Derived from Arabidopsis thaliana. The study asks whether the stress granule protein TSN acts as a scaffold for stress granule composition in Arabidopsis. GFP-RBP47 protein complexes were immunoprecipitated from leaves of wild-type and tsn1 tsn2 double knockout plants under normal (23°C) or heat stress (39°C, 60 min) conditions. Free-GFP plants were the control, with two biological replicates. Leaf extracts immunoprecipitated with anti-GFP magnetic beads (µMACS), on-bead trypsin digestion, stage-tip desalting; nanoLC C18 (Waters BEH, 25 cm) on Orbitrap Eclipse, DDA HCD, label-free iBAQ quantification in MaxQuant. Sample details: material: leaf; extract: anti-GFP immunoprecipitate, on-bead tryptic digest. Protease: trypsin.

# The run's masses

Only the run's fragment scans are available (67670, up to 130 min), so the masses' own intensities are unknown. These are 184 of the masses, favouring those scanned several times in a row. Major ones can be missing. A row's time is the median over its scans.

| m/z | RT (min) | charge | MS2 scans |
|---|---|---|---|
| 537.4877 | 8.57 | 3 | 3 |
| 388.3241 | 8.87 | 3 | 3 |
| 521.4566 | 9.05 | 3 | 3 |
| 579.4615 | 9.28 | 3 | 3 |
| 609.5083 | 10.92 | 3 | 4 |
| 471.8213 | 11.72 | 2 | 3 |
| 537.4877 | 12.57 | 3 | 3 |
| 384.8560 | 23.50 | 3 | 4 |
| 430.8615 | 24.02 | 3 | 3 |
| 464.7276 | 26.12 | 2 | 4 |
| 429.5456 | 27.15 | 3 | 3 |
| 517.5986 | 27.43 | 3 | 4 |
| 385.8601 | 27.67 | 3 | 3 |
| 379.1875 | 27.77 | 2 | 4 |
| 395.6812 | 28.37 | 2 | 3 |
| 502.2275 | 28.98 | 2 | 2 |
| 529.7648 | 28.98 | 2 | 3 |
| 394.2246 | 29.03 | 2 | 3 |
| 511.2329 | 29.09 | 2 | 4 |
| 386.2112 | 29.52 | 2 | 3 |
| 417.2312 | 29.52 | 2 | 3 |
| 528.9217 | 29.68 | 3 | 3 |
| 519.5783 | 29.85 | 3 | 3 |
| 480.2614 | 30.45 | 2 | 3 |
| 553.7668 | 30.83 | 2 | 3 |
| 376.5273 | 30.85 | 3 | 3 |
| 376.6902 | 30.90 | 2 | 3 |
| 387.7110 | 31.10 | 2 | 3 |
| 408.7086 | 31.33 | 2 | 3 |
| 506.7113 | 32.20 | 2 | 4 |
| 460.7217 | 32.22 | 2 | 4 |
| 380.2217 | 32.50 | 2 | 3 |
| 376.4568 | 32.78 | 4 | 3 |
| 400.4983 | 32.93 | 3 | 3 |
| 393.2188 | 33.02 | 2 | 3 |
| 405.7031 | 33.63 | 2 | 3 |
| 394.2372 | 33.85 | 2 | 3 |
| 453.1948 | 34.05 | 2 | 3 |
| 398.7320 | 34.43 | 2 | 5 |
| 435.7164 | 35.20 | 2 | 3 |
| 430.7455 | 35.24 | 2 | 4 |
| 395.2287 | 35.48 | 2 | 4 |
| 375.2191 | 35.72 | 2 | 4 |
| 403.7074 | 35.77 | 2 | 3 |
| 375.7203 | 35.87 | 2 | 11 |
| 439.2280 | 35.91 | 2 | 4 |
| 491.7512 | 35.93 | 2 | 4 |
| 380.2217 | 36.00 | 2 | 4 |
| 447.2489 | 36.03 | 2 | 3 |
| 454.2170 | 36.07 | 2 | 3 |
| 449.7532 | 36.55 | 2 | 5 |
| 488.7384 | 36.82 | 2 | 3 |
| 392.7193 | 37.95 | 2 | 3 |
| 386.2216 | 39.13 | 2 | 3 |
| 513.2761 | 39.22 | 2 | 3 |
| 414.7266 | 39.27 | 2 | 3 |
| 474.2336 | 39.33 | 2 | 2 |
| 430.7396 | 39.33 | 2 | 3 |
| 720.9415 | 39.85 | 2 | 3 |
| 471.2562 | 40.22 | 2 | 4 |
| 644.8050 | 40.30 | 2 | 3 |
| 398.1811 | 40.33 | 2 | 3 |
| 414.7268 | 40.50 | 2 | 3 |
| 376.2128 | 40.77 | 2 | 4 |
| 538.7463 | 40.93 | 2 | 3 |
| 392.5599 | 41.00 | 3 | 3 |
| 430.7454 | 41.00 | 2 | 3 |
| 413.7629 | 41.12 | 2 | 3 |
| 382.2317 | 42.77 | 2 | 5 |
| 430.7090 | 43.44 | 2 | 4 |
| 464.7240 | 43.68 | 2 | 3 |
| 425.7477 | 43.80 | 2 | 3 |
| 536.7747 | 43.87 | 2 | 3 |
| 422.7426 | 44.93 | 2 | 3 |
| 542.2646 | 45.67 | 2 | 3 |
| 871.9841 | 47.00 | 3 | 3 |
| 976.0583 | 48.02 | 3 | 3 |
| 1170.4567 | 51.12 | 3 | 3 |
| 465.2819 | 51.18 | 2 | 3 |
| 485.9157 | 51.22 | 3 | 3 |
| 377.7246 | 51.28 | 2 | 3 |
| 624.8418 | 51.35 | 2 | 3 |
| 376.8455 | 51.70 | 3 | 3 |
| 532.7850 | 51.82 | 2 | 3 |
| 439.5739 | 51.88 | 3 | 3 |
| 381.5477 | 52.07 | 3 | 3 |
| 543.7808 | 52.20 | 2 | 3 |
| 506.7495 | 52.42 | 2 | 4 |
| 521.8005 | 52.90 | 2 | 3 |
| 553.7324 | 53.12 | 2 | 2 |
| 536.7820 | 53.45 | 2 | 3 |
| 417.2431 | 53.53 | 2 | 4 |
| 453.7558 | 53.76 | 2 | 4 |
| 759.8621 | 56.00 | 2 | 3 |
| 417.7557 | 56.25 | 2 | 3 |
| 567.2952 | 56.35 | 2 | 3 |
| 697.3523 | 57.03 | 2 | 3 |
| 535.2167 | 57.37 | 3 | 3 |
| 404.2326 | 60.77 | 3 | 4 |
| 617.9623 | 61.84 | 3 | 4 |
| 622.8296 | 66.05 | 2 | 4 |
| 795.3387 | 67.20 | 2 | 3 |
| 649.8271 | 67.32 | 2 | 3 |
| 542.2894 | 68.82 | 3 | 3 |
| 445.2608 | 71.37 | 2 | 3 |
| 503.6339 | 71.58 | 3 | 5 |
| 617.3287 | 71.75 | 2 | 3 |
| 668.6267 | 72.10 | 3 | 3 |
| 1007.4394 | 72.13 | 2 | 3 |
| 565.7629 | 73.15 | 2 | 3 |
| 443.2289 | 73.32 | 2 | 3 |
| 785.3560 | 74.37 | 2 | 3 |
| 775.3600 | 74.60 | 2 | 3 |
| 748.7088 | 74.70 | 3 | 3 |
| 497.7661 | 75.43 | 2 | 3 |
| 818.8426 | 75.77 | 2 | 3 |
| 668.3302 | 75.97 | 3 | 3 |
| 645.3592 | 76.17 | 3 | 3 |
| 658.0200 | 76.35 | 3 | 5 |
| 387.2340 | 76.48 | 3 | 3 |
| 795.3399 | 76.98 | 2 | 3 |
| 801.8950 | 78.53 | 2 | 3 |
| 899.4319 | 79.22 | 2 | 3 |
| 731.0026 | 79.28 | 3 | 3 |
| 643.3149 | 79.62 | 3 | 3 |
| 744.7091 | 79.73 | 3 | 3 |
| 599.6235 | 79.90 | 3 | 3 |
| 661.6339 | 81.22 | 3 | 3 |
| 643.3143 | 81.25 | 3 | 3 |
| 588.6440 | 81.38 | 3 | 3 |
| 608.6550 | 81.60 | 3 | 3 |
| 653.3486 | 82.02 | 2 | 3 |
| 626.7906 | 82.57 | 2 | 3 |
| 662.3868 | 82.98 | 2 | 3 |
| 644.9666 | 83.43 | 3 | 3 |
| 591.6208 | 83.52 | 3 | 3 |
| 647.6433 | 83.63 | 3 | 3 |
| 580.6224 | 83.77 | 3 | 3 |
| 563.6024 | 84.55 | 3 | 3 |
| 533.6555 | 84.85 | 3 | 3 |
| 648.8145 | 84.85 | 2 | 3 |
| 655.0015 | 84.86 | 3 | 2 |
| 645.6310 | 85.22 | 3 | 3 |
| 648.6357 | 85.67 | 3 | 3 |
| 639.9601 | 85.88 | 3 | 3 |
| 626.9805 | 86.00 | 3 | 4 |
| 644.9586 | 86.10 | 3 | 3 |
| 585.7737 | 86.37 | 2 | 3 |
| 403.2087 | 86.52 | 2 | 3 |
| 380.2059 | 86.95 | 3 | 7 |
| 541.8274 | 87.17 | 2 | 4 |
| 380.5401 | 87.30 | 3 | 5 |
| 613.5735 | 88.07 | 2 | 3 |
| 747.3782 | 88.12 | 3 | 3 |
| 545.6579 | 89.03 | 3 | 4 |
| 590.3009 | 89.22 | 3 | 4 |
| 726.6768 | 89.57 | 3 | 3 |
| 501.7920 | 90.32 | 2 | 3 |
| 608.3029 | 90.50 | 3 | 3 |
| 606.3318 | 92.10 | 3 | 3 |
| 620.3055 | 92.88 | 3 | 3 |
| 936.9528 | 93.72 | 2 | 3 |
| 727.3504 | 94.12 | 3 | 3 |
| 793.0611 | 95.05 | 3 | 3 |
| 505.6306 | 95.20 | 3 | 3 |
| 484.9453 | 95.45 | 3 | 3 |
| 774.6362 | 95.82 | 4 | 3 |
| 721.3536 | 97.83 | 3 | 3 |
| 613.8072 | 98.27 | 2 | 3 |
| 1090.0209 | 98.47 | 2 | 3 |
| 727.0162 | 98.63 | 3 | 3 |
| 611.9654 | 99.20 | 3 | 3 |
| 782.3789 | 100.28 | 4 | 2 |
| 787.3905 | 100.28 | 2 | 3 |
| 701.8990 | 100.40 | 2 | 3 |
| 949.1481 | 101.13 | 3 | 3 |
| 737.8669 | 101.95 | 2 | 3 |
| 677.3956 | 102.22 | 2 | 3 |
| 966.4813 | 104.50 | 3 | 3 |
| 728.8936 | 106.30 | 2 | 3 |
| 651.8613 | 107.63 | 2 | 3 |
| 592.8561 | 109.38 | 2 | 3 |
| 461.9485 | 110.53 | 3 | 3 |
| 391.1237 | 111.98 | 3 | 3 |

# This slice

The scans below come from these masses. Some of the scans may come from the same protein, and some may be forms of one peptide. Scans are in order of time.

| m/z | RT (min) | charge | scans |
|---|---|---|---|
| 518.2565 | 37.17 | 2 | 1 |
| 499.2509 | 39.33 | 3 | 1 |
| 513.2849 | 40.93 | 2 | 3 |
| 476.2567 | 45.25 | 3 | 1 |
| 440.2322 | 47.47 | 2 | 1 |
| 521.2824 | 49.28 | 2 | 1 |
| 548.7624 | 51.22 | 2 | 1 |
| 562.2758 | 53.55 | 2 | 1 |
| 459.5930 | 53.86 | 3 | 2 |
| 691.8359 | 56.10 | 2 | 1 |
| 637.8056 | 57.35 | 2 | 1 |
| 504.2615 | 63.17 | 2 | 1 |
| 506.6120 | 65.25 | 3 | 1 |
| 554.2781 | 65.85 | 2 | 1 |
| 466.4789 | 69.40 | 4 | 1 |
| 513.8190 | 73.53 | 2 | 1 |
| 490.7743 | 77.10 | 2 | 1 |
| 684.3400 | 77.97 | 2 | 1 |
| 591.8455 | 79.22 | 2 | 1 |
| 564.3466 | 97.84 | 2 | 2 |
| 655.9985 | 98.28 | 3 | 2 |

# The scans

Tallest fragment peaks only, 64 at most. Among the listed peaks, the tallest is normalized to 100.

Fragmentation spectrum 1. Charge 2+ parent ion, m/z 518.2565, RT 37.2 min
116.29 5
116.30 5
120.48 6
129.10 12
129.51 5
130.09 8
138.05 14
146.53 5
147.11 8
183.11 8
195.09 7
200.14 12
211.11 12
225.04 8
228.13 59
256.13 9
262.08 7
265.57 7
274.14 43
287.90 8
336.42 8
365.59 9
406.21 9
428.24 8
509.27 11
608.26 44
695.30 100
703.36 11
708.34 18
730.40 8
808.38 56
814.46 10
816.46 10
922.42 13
Peak labels: y4 = 406.21, y6 = 608.26, y7 = 695.30, y8 = 808.38, y9 = 922.42, b2 = 228.13, b2-NH3 = 211.11, a2 = 200.14
Peptide call: LNISSDSSGR [firm]
Source protein: WD repeat-containing protein PCN (PCN, Q8RXU6)

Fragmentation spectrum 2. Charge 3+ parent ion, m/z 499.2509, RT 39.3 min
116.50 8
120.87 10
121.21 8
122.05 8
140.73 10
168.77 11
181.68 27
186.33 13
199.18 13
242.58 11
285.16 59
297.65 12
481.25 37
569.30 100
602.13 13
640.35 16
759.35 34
Peak labels: y5 = 569.30, y5++ = 285.16, y6 = 640.35, b7 = 759.35
Peptide call: KTVDEEGPAPEAPR [tentative]
Source protein: ABC transporter F family member 4 (ABCF4, Q9M1H3), if the peptide is right

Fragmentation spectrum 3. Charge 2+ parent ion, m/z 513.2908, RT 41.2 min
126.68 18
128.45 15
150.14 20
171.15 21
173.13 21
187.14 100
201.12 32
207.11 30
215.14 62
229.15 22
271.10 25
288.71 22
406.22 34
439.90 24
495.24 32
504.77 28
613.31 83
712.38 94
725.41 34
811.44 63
Peak labels: y5 = 613.31, y6 = 712.38, y7 = 811.44, y7++ = 406.22, b2 = 215.14, a2 = 187.14
Peptide call: TLVVVSHDR [good]
Source protein: ABC transporter F family member 4 (ABCF4, Q9M1H3)

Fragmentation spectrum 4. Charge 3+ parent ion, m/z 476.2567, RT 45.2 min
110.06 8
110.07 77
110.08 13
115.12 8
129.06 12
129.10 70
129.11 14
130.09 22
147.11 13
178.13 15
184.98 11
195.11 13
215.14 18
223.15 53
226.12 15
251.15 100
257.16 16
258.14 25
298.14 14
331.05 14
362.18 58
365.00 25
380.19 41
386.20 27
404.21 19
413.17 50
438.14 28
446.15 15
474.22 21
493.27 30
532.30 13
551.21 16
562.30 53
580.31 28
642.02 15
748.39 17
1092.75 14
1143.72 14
Peak labels: y1 = 147.11, y3 = 404.21, y4 = 532.30, y6 = 748.39, b2 = 251.15, b3 = 380.19, b4 = 493.27, b5 = 580.31, y1-H2O = 129.10, y1-NH3 = 130.09, y2-H2O = 257.16, y2-NH3 = 258.14, y3-H2O = 386.20, b3-H2O = 362.18, b5-H2O = 562.30, a2 = 223.15, int(TDKE) = 474.22, imm H = 110.07
Peptide call: HLEISVTDKEQK [firm]
Source protein: ABC transporter F family member 4 (ABCF4, Q9M1H3)

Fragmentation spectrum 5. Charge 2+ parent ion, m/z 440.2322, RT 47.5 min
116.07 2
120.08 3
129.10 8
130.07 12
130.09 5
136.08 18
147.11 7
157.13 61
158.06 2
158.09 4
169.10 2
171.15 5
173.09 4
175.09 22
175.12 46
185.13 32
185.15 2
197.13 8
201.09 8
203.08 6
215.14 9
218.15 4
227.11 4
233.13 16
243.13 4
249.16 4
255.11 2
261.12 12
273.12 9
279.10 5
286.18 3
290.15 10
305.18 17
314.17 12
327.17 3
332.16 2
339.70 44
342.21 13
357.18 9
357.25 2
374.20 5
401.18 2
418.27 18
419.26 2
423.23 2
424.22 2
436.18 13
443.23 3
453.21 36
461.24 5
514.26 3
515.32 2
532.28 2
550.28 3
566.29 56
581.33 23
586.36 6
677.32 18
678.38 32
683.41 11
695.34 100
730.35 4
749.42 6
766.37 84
Peak labels: y1 = 175.12, y2 = 290.15, y3 = 453.21, y4 = 566.29, y5 = 695.34, y6 = 766.37, b2 = 185.13, b3 = 314.17, y1-NH3 = 158.09, y2-NH3 = 273.12, y3-NH3 = 436.18, y5-H2O = 677.32, a2 = 157.13, a3 = 286.18, int(AE-CO) = 173.09, int(AE) = 201.09, int(EL-CO) = 215.14, int(EL) = 243.13, int(YD) = 279.10, imm Y = 136.08
Peptide call: LAELYDR [firm]
Source protein: ABC transporter F family member 4 (ABCF4, Q9M1H3)
Likely co-fragmented peptide: MAPYISAK, 2+, precursor 440.73. Ions: y1 = 147.11, b2 = 203.08, y2 = 218.15, y3 = 305.18, y4 = 418.27, y5 = 581.33, y7 = 749.42

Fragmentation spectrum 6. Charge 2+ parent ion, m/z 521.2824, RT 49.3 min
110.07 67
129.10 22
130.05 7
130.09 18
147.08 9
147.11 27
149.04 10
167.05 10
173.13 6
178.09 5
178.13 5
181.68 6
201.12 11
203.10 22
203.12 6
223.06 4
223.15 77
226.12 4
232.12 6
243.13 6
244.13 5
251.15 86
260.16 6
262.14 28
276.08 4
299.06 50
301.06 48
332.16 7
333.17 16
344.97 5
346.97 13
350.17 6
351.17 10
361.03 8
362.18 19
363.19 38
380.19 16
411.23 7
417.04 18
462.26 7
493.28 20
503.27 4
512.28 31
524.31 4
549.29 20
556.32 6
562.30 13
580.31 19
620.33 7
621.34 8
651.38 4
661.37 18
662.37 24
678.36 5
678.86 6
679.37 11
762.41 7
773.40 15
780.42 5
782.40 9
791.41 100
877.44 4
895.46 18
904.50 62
Compared with scan 4, the neutral mass is about 385.20 Da lighter. Recurring here: scan 4's b2, b3, b4, b5 and y1. Moved by the same mass: scan 4's y6 to 363.19 (y3 here).
Peak labels: y1 = 147.11, y2 = 262.14, y3 = 363.19, y5 = 549.29, y6 = 662.37, y7 = 791.41, y8 = 904.50, b2 = 251.15, b3 = 380.19, b4 = 493.28, b5 = 580.31, b6 = 679.37, b7 = 780.42, y1-H2O = 129.10, y1-NH3 = 130.09, y2-H2O = 244.13, y7-H2O = 773.40, b3-H2O = 362.18, b5-H2O = 562.30, b6-H2O = 661.37, b7-H2O = 762.41, b8-H2O = 877.44, a2 = 223.15, a6 = 651.38, prec-H2O++ = 512.28, int(IS-CO) = 173.13, int(IS) = 201.12, int(LE) = 243.13, imm H = 110.07
Peptide call: HLEISVTDK [firm]
Source protein: ABC transporter F family member 4 (ABCF4, Q9M1H3)

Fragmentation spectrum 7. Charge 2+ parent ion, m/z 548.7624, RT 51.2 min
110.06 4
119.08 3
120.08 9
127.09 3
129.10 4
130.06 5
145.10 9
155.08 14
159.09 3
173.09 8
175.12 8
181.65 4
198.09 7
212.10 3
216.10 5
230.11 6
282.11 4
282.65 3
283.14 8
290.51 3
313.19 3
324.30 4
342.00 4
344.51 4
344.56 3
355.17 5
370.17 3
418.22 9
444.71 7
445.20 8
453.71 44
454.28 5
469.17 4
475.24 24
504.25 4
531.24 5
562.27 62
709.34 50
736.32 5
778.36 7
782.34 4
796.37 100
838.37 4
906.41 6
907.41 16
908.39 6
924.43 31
Peak labels: y1 = 175.12, y3 = 418.22, y4 = 475.24, y5 = 562.27, y6 = 709.34, y6++ = 355.17, y7 = 796.37, y8 = 924.43, b2 = 173.09, b8 = 736.32, y7-H2O = 778.36, y8-H2O = 906.41, y8-NH3 = 907.41, y8-H2O++ = 453.71, b2-H2O = 155.08, b3-H2O = 283.14, b4-H2O = 370.17, a2 = 145.10, int(QS-H2O) = 198.09, int(TQ-H2O) = 212.10, int(QS) = 216.10, int(TQ) = 230.11, imm F = 120.08, imm W = 159.09
Peptide call: ATQSFSGGWR [firm]
Source protein: ABC transporter F family member 4 (ABCF4, Q9M1H3)

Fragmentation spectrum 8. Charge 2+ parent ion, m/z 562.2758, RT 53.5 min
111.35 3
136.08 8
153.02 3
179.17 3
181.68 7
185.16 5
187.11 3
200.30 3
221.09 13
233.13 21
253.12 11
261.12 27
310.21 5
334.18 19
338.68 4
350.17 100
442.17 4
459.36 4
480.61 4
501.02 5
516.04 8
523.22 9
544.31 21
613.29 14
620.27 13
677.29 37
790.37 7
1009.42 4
Peak labels: y5 = 523.22, y6 = 620.27, y7 = 677.29, b2 = 221.09, b3 = 334.18, y7-CH4SO = 613.29, imm Y = 136.08
Peptide call: YGLIGPN[+0.9840]GM[+15.9949]GK [good]
Source protein: ABC transporter F family member 4 (ABCF4, Q9M1H3)

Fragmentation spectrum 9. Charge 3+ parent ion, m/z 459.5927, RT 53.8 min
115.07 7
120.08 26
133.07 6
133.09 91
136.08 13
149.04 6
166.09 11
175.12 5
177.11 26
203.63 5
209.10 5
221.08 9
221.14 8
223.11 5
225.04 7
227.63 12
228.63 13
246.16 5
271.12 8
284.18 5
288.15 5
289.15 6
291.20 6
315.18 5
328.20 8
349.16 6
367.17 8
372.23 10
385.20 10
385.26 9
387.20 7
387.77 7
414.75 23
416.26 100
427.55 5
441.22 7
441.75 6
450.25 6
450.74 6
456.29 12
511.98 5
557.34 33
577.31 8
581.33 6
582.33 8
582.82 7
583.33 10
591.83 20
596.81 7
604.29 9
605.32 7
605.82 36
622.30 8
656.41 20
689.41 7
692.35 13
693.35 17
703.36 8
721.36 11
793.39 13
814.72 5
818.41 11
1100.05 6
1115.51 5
Peak labels: y1 = 175.12, y3 = 385.26, y4 = 456.29, y5 = 557.34, y6 = 656.41, b2 = 209.10, b4 = 367.17, b8 = 721.36, b4-H2O = 349.16, b7-H2O = 604.29
Peptide call: AHSAPGTVVTAPLR [firm]
Source protein: DDB1- and CUL4-associated factor 13 (AT9943_LOCUS16950, A0A7G2F4C7)

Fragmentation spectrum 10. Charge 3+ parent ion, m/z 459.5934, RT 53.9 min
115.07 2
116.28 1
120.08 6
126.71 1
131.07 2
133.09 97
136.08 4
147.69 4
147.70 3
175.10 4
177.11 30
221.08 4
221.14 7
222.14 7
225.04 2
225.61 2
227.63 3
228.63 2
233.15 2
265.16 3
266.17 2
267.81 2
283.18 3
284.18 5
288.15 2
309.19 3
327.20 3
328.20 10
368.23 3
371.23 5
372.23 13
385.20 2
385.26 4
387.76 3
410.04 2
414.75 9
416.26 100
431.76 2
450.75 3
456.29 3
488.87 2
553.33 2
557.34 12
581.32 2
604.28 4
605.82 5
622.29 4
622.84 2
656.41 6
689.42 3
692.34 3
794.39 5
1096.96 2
The same precursor as scan 9 and at about the same time. Recurring here: scan 9's y3, y4, y5 and y6.
Peak labels: y3 = 385.26, y4 = 456.29, y5 = 557.34, y6 = 656.41, b7 = 622.29, y3-NH3 = 368.23, b7-H2O = 604.28
Peptide call: AHSAPGTVVTAPLR [good]
Source protein: DDB1- and CUL4-associated factor 13 (AT9943_LOCUS16950, A0A7G2F4C7)

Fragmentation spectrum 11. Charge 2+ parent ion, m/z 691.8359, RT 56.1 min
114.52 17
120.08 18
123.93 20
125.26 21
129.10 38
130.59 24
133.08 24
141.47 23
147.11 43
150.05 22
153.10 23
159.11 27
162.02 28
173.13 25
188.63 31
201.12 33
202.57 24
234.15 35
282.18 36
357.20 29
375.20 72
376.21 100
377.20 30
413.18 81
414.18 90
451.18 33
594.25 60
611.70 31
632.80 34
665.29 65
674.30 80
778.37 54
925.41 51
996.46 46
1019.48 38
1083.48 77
Peak labels: y1 = 147.11, y5 = 594.25, y6 = 665.29, y7 = 778.37, y8 = 925.41, y9 = 996.46, y10 = 1083.48, b2 = 201.12, y1-H2O = 129.10, y10-CH4SO = 1019.48, b3-H2O = 282.18, a2 = 173.13
Peptide call: LSVSAM[+15.9949]LAGM[+15.9949]DQK [firm]
Source protein: ABC transporter F family member 4 (ABCF4, Q9M1H3)

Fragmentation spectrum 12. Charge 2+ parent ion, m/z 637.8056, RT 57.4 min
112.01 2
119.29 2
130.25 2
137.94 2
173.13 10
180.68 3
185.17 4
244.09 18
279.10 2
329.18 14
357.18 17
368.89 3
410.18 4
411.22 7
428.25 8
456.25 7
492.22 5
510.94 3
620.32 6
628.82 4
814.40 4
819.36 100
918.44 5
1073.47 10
Peak labels: y4 = 492.22, y7 = 819.36, y7++ = 410.18, y8 = 918.44, b3 = 244.09, b4 = 357.18, b5 = 456.25, a4 = 329.18, a5 = 428.25
Peptide call: AGDLVPTEGEMR [good]
Source protein: ABC transporter F family member 4 (ABCF4, Q9M1H3)

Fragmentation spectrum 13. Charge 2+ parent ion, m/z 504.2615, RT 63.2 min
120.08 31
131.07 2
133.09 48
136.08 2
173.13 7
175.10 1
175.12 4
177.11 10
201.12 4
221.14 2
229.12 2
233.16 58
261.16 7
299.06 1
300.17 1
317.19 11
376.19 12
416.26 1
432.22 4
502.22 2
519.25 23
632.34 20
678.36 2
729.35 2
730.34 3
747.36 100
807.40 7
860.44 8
Peak labels: y5 = 632.34, y7 = 860.44, b2 = 261.16, b3 = 376.19, b6 = 747.36, b6-H2O = 729.35, b6-NH3 = 730.34, a2 = 233.16, int(LD-CO) = 201.12, int(LD) = 229.12, imm F = 120.08
Peptide call: FLDDKQNK [fair]; or FISEVQER [speculative]
More than one peptide fits the precursor and some of the fragments.
Source protein: hypothetical protein (AT9943_LOCUS442, A0A7G2DTA2), if the peptide is right

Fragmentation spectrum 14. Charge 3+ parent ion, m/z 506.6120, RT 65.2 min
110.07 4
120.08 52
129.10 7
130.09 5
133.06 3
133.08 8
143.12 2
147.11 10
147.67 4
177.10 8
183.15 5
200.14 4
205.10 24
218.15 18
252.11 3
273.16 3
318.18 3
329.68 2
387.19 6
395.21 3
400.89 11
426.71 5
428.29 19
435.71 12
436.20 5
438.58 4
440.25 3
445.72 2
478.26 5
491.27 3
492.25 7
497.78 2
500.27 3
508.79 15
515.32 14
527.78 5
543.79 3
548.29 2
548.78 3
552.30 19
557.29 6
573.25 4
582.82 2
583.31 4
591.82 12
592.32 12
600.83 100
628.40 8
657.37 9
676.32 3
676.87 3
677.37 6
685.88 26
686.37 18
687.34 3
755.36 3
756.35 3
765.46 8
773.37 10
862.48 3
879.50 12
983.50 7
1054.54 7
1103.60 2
Peak labels: y1 = 147.11, y2 = 218.15, y4 = 428.29, y5 = 515.32, y6 = 628.40, y7 = 765.46, y8 = 879.50, y8++ = 440.25, y9++ = 508.79, y10 = 1103.60, y10++ = 552.30, y11++ = 600.83, y11+++ = 400.89, y12++ = 657.37, y12+++ = 438.58, y13++ = 685.88, b2 = 205.10, b3 = 318.18, b8++ = 445.72, b13++ = 686.37, y1-H2O = 129.10, y1-NH3 = 130.09, y2-H2O = 200.14, y8-NH3 = 862.48, y9-NH3++ = 500.27, y10-NH3++ = 543.79, y11-H2O++ = 591.82, y11-NH3++ = 592.32, y13-H2O++ = 676.87, y13-NH3++ = 677.37, a2 = 177.10, int(HN) = 252.11, int(PSHNH) = 573.25, imm H = 110.07, imm F = 120.08
Peptide call: FGLPSHNHLSPIAK [firm]
Source protein: ABC transporter F family member 4 (ABCF4, Q9M1H3)

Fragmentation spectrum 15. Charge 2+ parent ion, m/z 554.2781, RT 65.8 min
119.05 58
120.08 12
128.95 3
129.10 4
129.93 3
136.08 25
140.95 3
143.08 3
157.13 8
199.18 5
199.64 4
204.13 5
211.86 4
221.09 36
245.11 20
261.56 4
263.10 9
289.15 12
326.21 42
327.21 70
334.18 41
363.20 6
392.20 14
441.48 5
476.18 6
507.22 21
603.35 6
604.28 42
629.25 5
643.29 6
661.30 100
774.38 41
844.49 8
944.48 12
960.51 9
Against scan 8, this peptide measures about 16.00 Da lighter. Recurring here: scan 8's b2 and b3. Shifted by that mass: scan 8's y5 to 507.22, y6 to 604.28, y7 to 661.30.
Peak labels: y2 = 204.13, y4 = 392.20, y5 = 507.22, y6 = 604.28, y7 = 661.30, y8 = 774.38, b2 = 221.09, b3 = 334.18, y1-H2O = 129.10, imm Y = 136.08
Peptide call: YGLIGPN[+0.9840]GMGK [firm]
Source protein: ABC transporter F family member 4 (ABCF4, Q9M1H3)

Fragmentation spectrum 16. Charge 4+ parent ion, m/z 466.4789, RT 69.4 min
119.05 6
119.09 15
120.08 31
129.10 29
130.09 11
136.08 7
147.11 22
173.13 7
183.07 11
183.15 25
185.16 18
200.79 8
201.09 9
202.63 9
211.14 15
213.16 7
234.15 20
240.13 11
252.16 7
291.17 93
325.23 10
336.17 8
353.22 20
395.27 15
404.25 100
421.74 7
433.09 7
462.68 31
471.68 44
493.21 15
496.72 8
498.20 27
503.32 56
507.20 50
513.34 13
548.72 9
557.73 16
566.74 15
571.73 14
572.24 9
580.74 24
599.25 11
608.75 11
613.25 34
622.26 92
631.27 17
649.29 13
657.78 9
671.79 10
Peak labels: y1 = 147.11, y2 = 234.15, y3 = 291.17, y4 = 404.25, y4++ = 202.63, y5 = 503.32, y5++ = 252.16, b2 = 201.09, b8++ = 471.68, b9++ = 507.20, b10++ = 580.74, b11++ = 631.27, y1-H2O = 129.10, y1-NH3 = 130.09, b2-H2O = 183.07, b8-H2O++ = 462.68, b9-H2O++ = 498.20, b10-H2O++ = 571.73, b11-H2O++ = 622.26, b12-H2O++ = 671.79, int(VI-CO) = 185.16, int(VI) = 213.16, imm F = 120.08
Peptide call: EAMKDDHDAFTVVIGSK [firm]
Source protein: ABC transporter F family member 4 (ABCF4, Q9M1H3)

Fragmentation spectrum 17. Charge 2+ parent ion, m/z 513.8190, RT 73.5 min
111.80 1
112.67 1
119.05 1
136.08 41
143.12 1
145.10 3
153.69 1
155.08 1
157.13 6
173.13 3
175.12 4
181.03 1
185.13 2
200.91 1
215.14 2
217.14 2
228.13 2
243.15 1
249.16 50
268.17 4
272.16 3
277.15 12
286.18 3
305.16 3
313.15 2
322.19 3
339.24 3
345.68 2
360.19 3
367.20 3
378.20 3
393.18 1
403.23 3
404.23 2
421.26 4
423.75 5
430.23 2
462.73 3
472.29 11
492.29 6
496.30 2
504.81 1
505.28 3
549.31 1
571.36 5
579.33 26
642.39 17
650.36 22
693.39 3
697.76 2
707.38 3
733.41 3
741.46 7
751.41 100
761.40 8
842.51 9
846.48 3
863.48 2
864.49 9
Peak labels: y1 = 175.12, y4 = 472.29, y5 = 571.36, y6 = 642.39, y7 = 741.46, y8 = 842.51, b2 = 185.13, b3 = 286.18, b3-H2O = 268.17, a2 = 157.13
Peptide call: ALTVAVPISR [firm]
Source protein: WD repeat-containing protein PCN (PCN, Q8RXU6)
Likely co-fragmented peptide: YLTASAVFR, 2+, precursor 514.28. Ions: b2 = 277.15, y2 = 322.19, b3 = 378.20, y3 = 421.26, y4 = 492.29, y5 = 579.33, y6 = 650.36, y7 = 751.41, y8 = 864.49

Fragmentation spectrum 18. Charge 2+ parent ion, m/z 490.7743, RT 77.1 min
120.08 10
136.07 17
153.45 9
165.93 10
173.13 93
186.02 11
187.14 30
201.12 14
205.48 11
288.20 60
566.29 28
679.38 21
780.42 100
Peak labels: y2 = 288.20, y4 = 566.29, y5 = 679.38, y6 = 780.42, b2 = 201.12, a2 = 173.13, imm Y = 136.07
Peptide call: SITIYDLR [firm]
Source protein: DDB1- and CUL4-associated factor 13 (AT9943_LOCUS16950, A0A7G2F4C7)

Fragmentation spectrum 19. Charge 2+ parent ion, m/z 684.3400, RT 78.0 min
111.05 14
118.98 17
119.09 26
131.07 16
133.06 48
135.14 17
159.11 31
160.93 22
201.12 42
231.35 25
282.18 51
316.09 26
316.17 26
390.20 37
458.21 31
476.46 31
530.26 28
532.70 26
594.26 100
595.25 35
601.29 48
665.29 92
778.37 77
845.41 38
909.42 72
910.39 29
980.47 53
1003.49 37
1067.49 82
Peak labels: y3 = 390.20, y5 = 594.26, y6 = 665.29, y7 = 778.37, y8 = 909.42, y9 = 980.47, y10 = 1067.49, b2 = 201.12, y5-CH4SO = 530.26, y10-CH4SO = 1003.49, b3-H2O = 282.18, int(AML) = 316.17
Peptide call: LSVSAMLAGM[+15.9949]DQK via the M+1 peak [firm]
Source protein: ABC transporter F family member 4 (ABCF4, Q9M1H3)

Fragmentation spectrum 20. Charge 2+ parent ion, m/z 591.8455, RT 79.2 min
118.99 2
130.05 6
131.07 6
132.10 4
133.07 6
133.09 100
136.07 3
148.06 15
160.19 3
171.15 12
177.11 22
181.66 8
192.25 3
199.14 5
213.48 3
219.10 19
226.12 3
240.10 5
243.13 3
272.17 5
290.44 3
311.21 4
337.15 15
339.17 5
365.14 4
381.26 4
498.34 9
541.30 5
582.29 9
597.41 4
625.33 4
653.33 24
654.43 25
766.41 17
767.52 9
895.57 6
Peak labels: y2 = 272.17, y4 = 498.34, y5 = 597.41, y6 = 654.43, y7 = 767.52, y8 = 895.57
Peptide call: ASEQLGVILPR [firm]
Source protein: DDB1- and CUL4-associated factor 13 (AT9943_LOCUS16950, A0A7G2F4C7)

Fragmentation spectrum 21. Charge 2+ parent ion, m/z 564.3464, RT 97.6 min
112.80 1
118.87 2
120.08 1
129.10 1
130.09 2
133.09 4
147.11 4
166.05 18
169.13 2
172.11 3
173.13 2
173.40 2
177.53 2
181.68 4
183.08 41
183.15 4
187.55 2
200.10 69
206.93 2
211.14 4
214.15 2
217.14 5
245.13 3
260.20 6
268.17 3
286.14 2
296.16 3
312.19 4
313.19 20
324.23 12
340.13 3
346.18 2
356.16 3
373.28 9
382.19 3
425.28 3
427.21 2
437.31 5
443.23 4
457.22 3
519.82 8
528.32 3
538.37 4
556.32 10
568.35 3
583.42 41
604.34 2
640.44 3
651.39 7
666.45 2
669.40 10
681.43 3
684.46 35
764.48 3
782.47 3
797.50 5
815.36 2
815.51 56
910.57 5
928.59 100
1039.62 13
Peak labels: y1 = 147.11, y2 = 260.20, y3 = 373.28, y5 = 583.42, y6 = 684.46, y7 = 815.51, y8 = 928.59, b2 = 200.10, b3 = 313.19, y1-H2O = 129.10, y1-NH3 = 130.09, y6-H2O = 666.45, y7-H2O = 797.50, y8-H2O = 910.57, y9-NH3 = 1039.62, y9-H2O++ = 519.82, b2-NH3 = 183.08, b3-NH3 = 296.16, a2 = 172.11, int(PL-CO) = 183.15, int(PL) = 211.14, int(LM-CO) = 217.14, int(LM) = 245.13, int(TPL) = 312.19, int(PLL) = 324.23, int(LMT) = 346.18, int(TPLL) = 425.28, int(PLLL) = 437.31, int(LMTP) = 443.23
Peptide call: AQLMTPLLLK [firm]
Source protein: Large ribosomal subunit protein bL9c (RPL9, P25864)

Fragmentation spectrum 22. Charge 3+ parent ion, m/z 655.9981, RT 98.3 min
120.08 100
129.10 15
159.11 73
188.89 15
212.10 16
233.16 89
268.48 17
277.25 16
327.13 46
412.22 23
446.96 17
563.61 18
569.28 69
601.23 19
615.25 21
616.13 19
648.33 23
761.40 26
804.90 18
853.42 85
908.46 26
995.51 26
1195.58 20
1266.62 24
Peak labels: y5 = 648.33, y6 = 761.40, y7 = 908.46, y8 = 995.51, y10 = 1195.58, y11 = 1266.62, y14++ = 804.90, y15++ = 853.42, y15+++ = 569.28, y1-H2O = 129.10, a2 = 233.16, int(PN) = 212.10, int(PND) = 327.13, imm F = 120.08
Peptide call: FLPNDLAAESFLEDEKK [firm]
Source protein: Nucleolar complex-associated protein 2 (NOC2, Q9ZPV5)

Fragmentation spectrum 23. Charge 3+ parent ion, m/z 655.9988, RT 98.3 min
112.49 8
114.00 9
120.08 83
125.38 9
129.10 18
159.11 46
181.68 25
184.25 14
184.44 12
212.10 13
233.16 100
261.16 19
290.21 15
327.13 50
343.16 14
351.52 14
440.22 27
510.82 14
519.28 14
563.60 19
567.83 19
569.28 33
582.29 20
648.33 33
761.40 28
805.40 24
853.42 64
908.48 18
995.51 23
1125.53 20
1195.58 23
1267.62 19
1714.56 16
The same precursor as scan 22 and at about the same time. Shared peaks include scan 22's y5, y6, y7, y8, y10 and y15++.
Peak labels: y4 = 519.28, y5 = 648.33, y6 = 761.40, y7 = 908.48, y8 = 995.51, y10 = 1195.58, y15++ = 853.42, b2 = 261.16, y1-H2O = 129.10, b5-H2O = 569.28, a2 = 233.16, int(PN) = 212.10, int(PND) = 327.13, int(NDL) = 343.16, int(LPND) = 440.22, int(PNDLAA) = 582.29, imm F = 120.08
Peptide call: FLPNDLAAESFLEDEKK [good]
Source protein: Nucleolar complex-associated protein 2 (NOC2, Q9ZPV5)

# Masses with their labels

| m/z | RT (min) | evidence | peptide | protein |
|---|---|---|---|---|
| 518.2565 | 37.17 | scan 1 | LNISSDSSGR | PCN |
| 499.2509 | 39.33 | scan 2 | KTVDEEGPAPEAPR (uncertain) | ABCF4, if the peptide is right |
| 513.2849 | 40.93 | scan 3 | TLVVVSHDR | ABCF4 |
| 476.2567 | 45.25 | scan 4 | HLEISVTDKEQK | ABCF4 |
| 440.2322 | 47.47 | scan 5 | LAELYDR | ABCF4 |
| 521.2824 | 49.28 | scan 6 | HLEISVTDK | ABCF4 |
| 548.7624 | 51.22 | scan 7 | ATQSFSGGWR | ABCF4 |
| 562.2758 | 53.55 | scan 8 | YGLIGPN[+0.9840]GM[+15.9949]GK | ABCF4 |
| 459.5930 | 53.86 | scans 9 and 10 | AHSAPGTVVTAPLR | DDB1- and CUL4-associated factor 13 (A0A7G2F4C7) |
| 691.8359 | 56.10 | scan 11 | LSVSAM[+15.9949]LAGM[+15.9949]DQK | ABCF4 |
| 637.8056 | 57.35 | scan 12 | AGDLVPTEGEMR | ABCF4 |
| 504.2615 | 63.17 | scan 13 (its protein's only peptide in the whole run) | FLDDKQNK (uncertain) | hypothetical protein (A0A7G2DTA2), if the peptide is right (rests on one peptide) |
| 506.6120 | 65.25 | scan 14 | FGLPSHNHLSPIAK | ABCF4 |
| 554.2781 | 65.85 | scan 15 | YGLIGPN[+0.9840]GMGK | ABCF4 |
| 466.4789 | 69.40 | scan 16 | EAMKDDHDAFTVVIGSK | ABCF4 |
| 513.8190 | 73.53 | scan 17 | ALTVAVPISR | PCN |
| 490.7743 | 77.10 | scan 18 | SITIYDLR | DDB1- and CUL4-associated factor 13 (A0A7G2F4C7) |
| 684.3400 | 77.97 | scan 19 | LSVSAMLAGM[+15.9949]DQK via the M+1 peak | ABCF4 |
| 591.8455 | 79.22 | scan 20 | ASEQLGVILPR | DDB1- and CUL4-associated factor 13 (A0A7G2F4C7) |
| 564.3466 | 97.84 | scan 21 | AQLMTPLLLK | RPL9 |
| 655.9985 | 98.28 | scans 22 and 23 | FLPNDLAAESFLEDEKK | NOC2 |

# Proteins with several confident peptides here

- Scans 1 and 17: 2 peptides of WD repeat-containing protein PCN (PCN, Q8RXU6). These scans cover residues 351-360 and 460-469 of its 815 residues.
- Scans 3, 4, 5, 6, 7, 8, 11, 12, 14, 15, 16 and 19: 10 peptides of ABC transporter F family member 4 (ABCF4, Q9M1H3). These scans cover residues 31-43, 100-111, 130-146, 191-201, 280-286, 316-325, 368-376, 544-555 and 606-619 of its 723 residues. Scan 2 may belong here too.
- Scans 9, 10, 18 and 20: 3 peptides of DDB1- and CUL4-associated factor 13 (AT9943_LOCUS16950, A0A7G2F4C7). These scans cover residues 233-240, 369-379 and 436-449 of its 458 residues.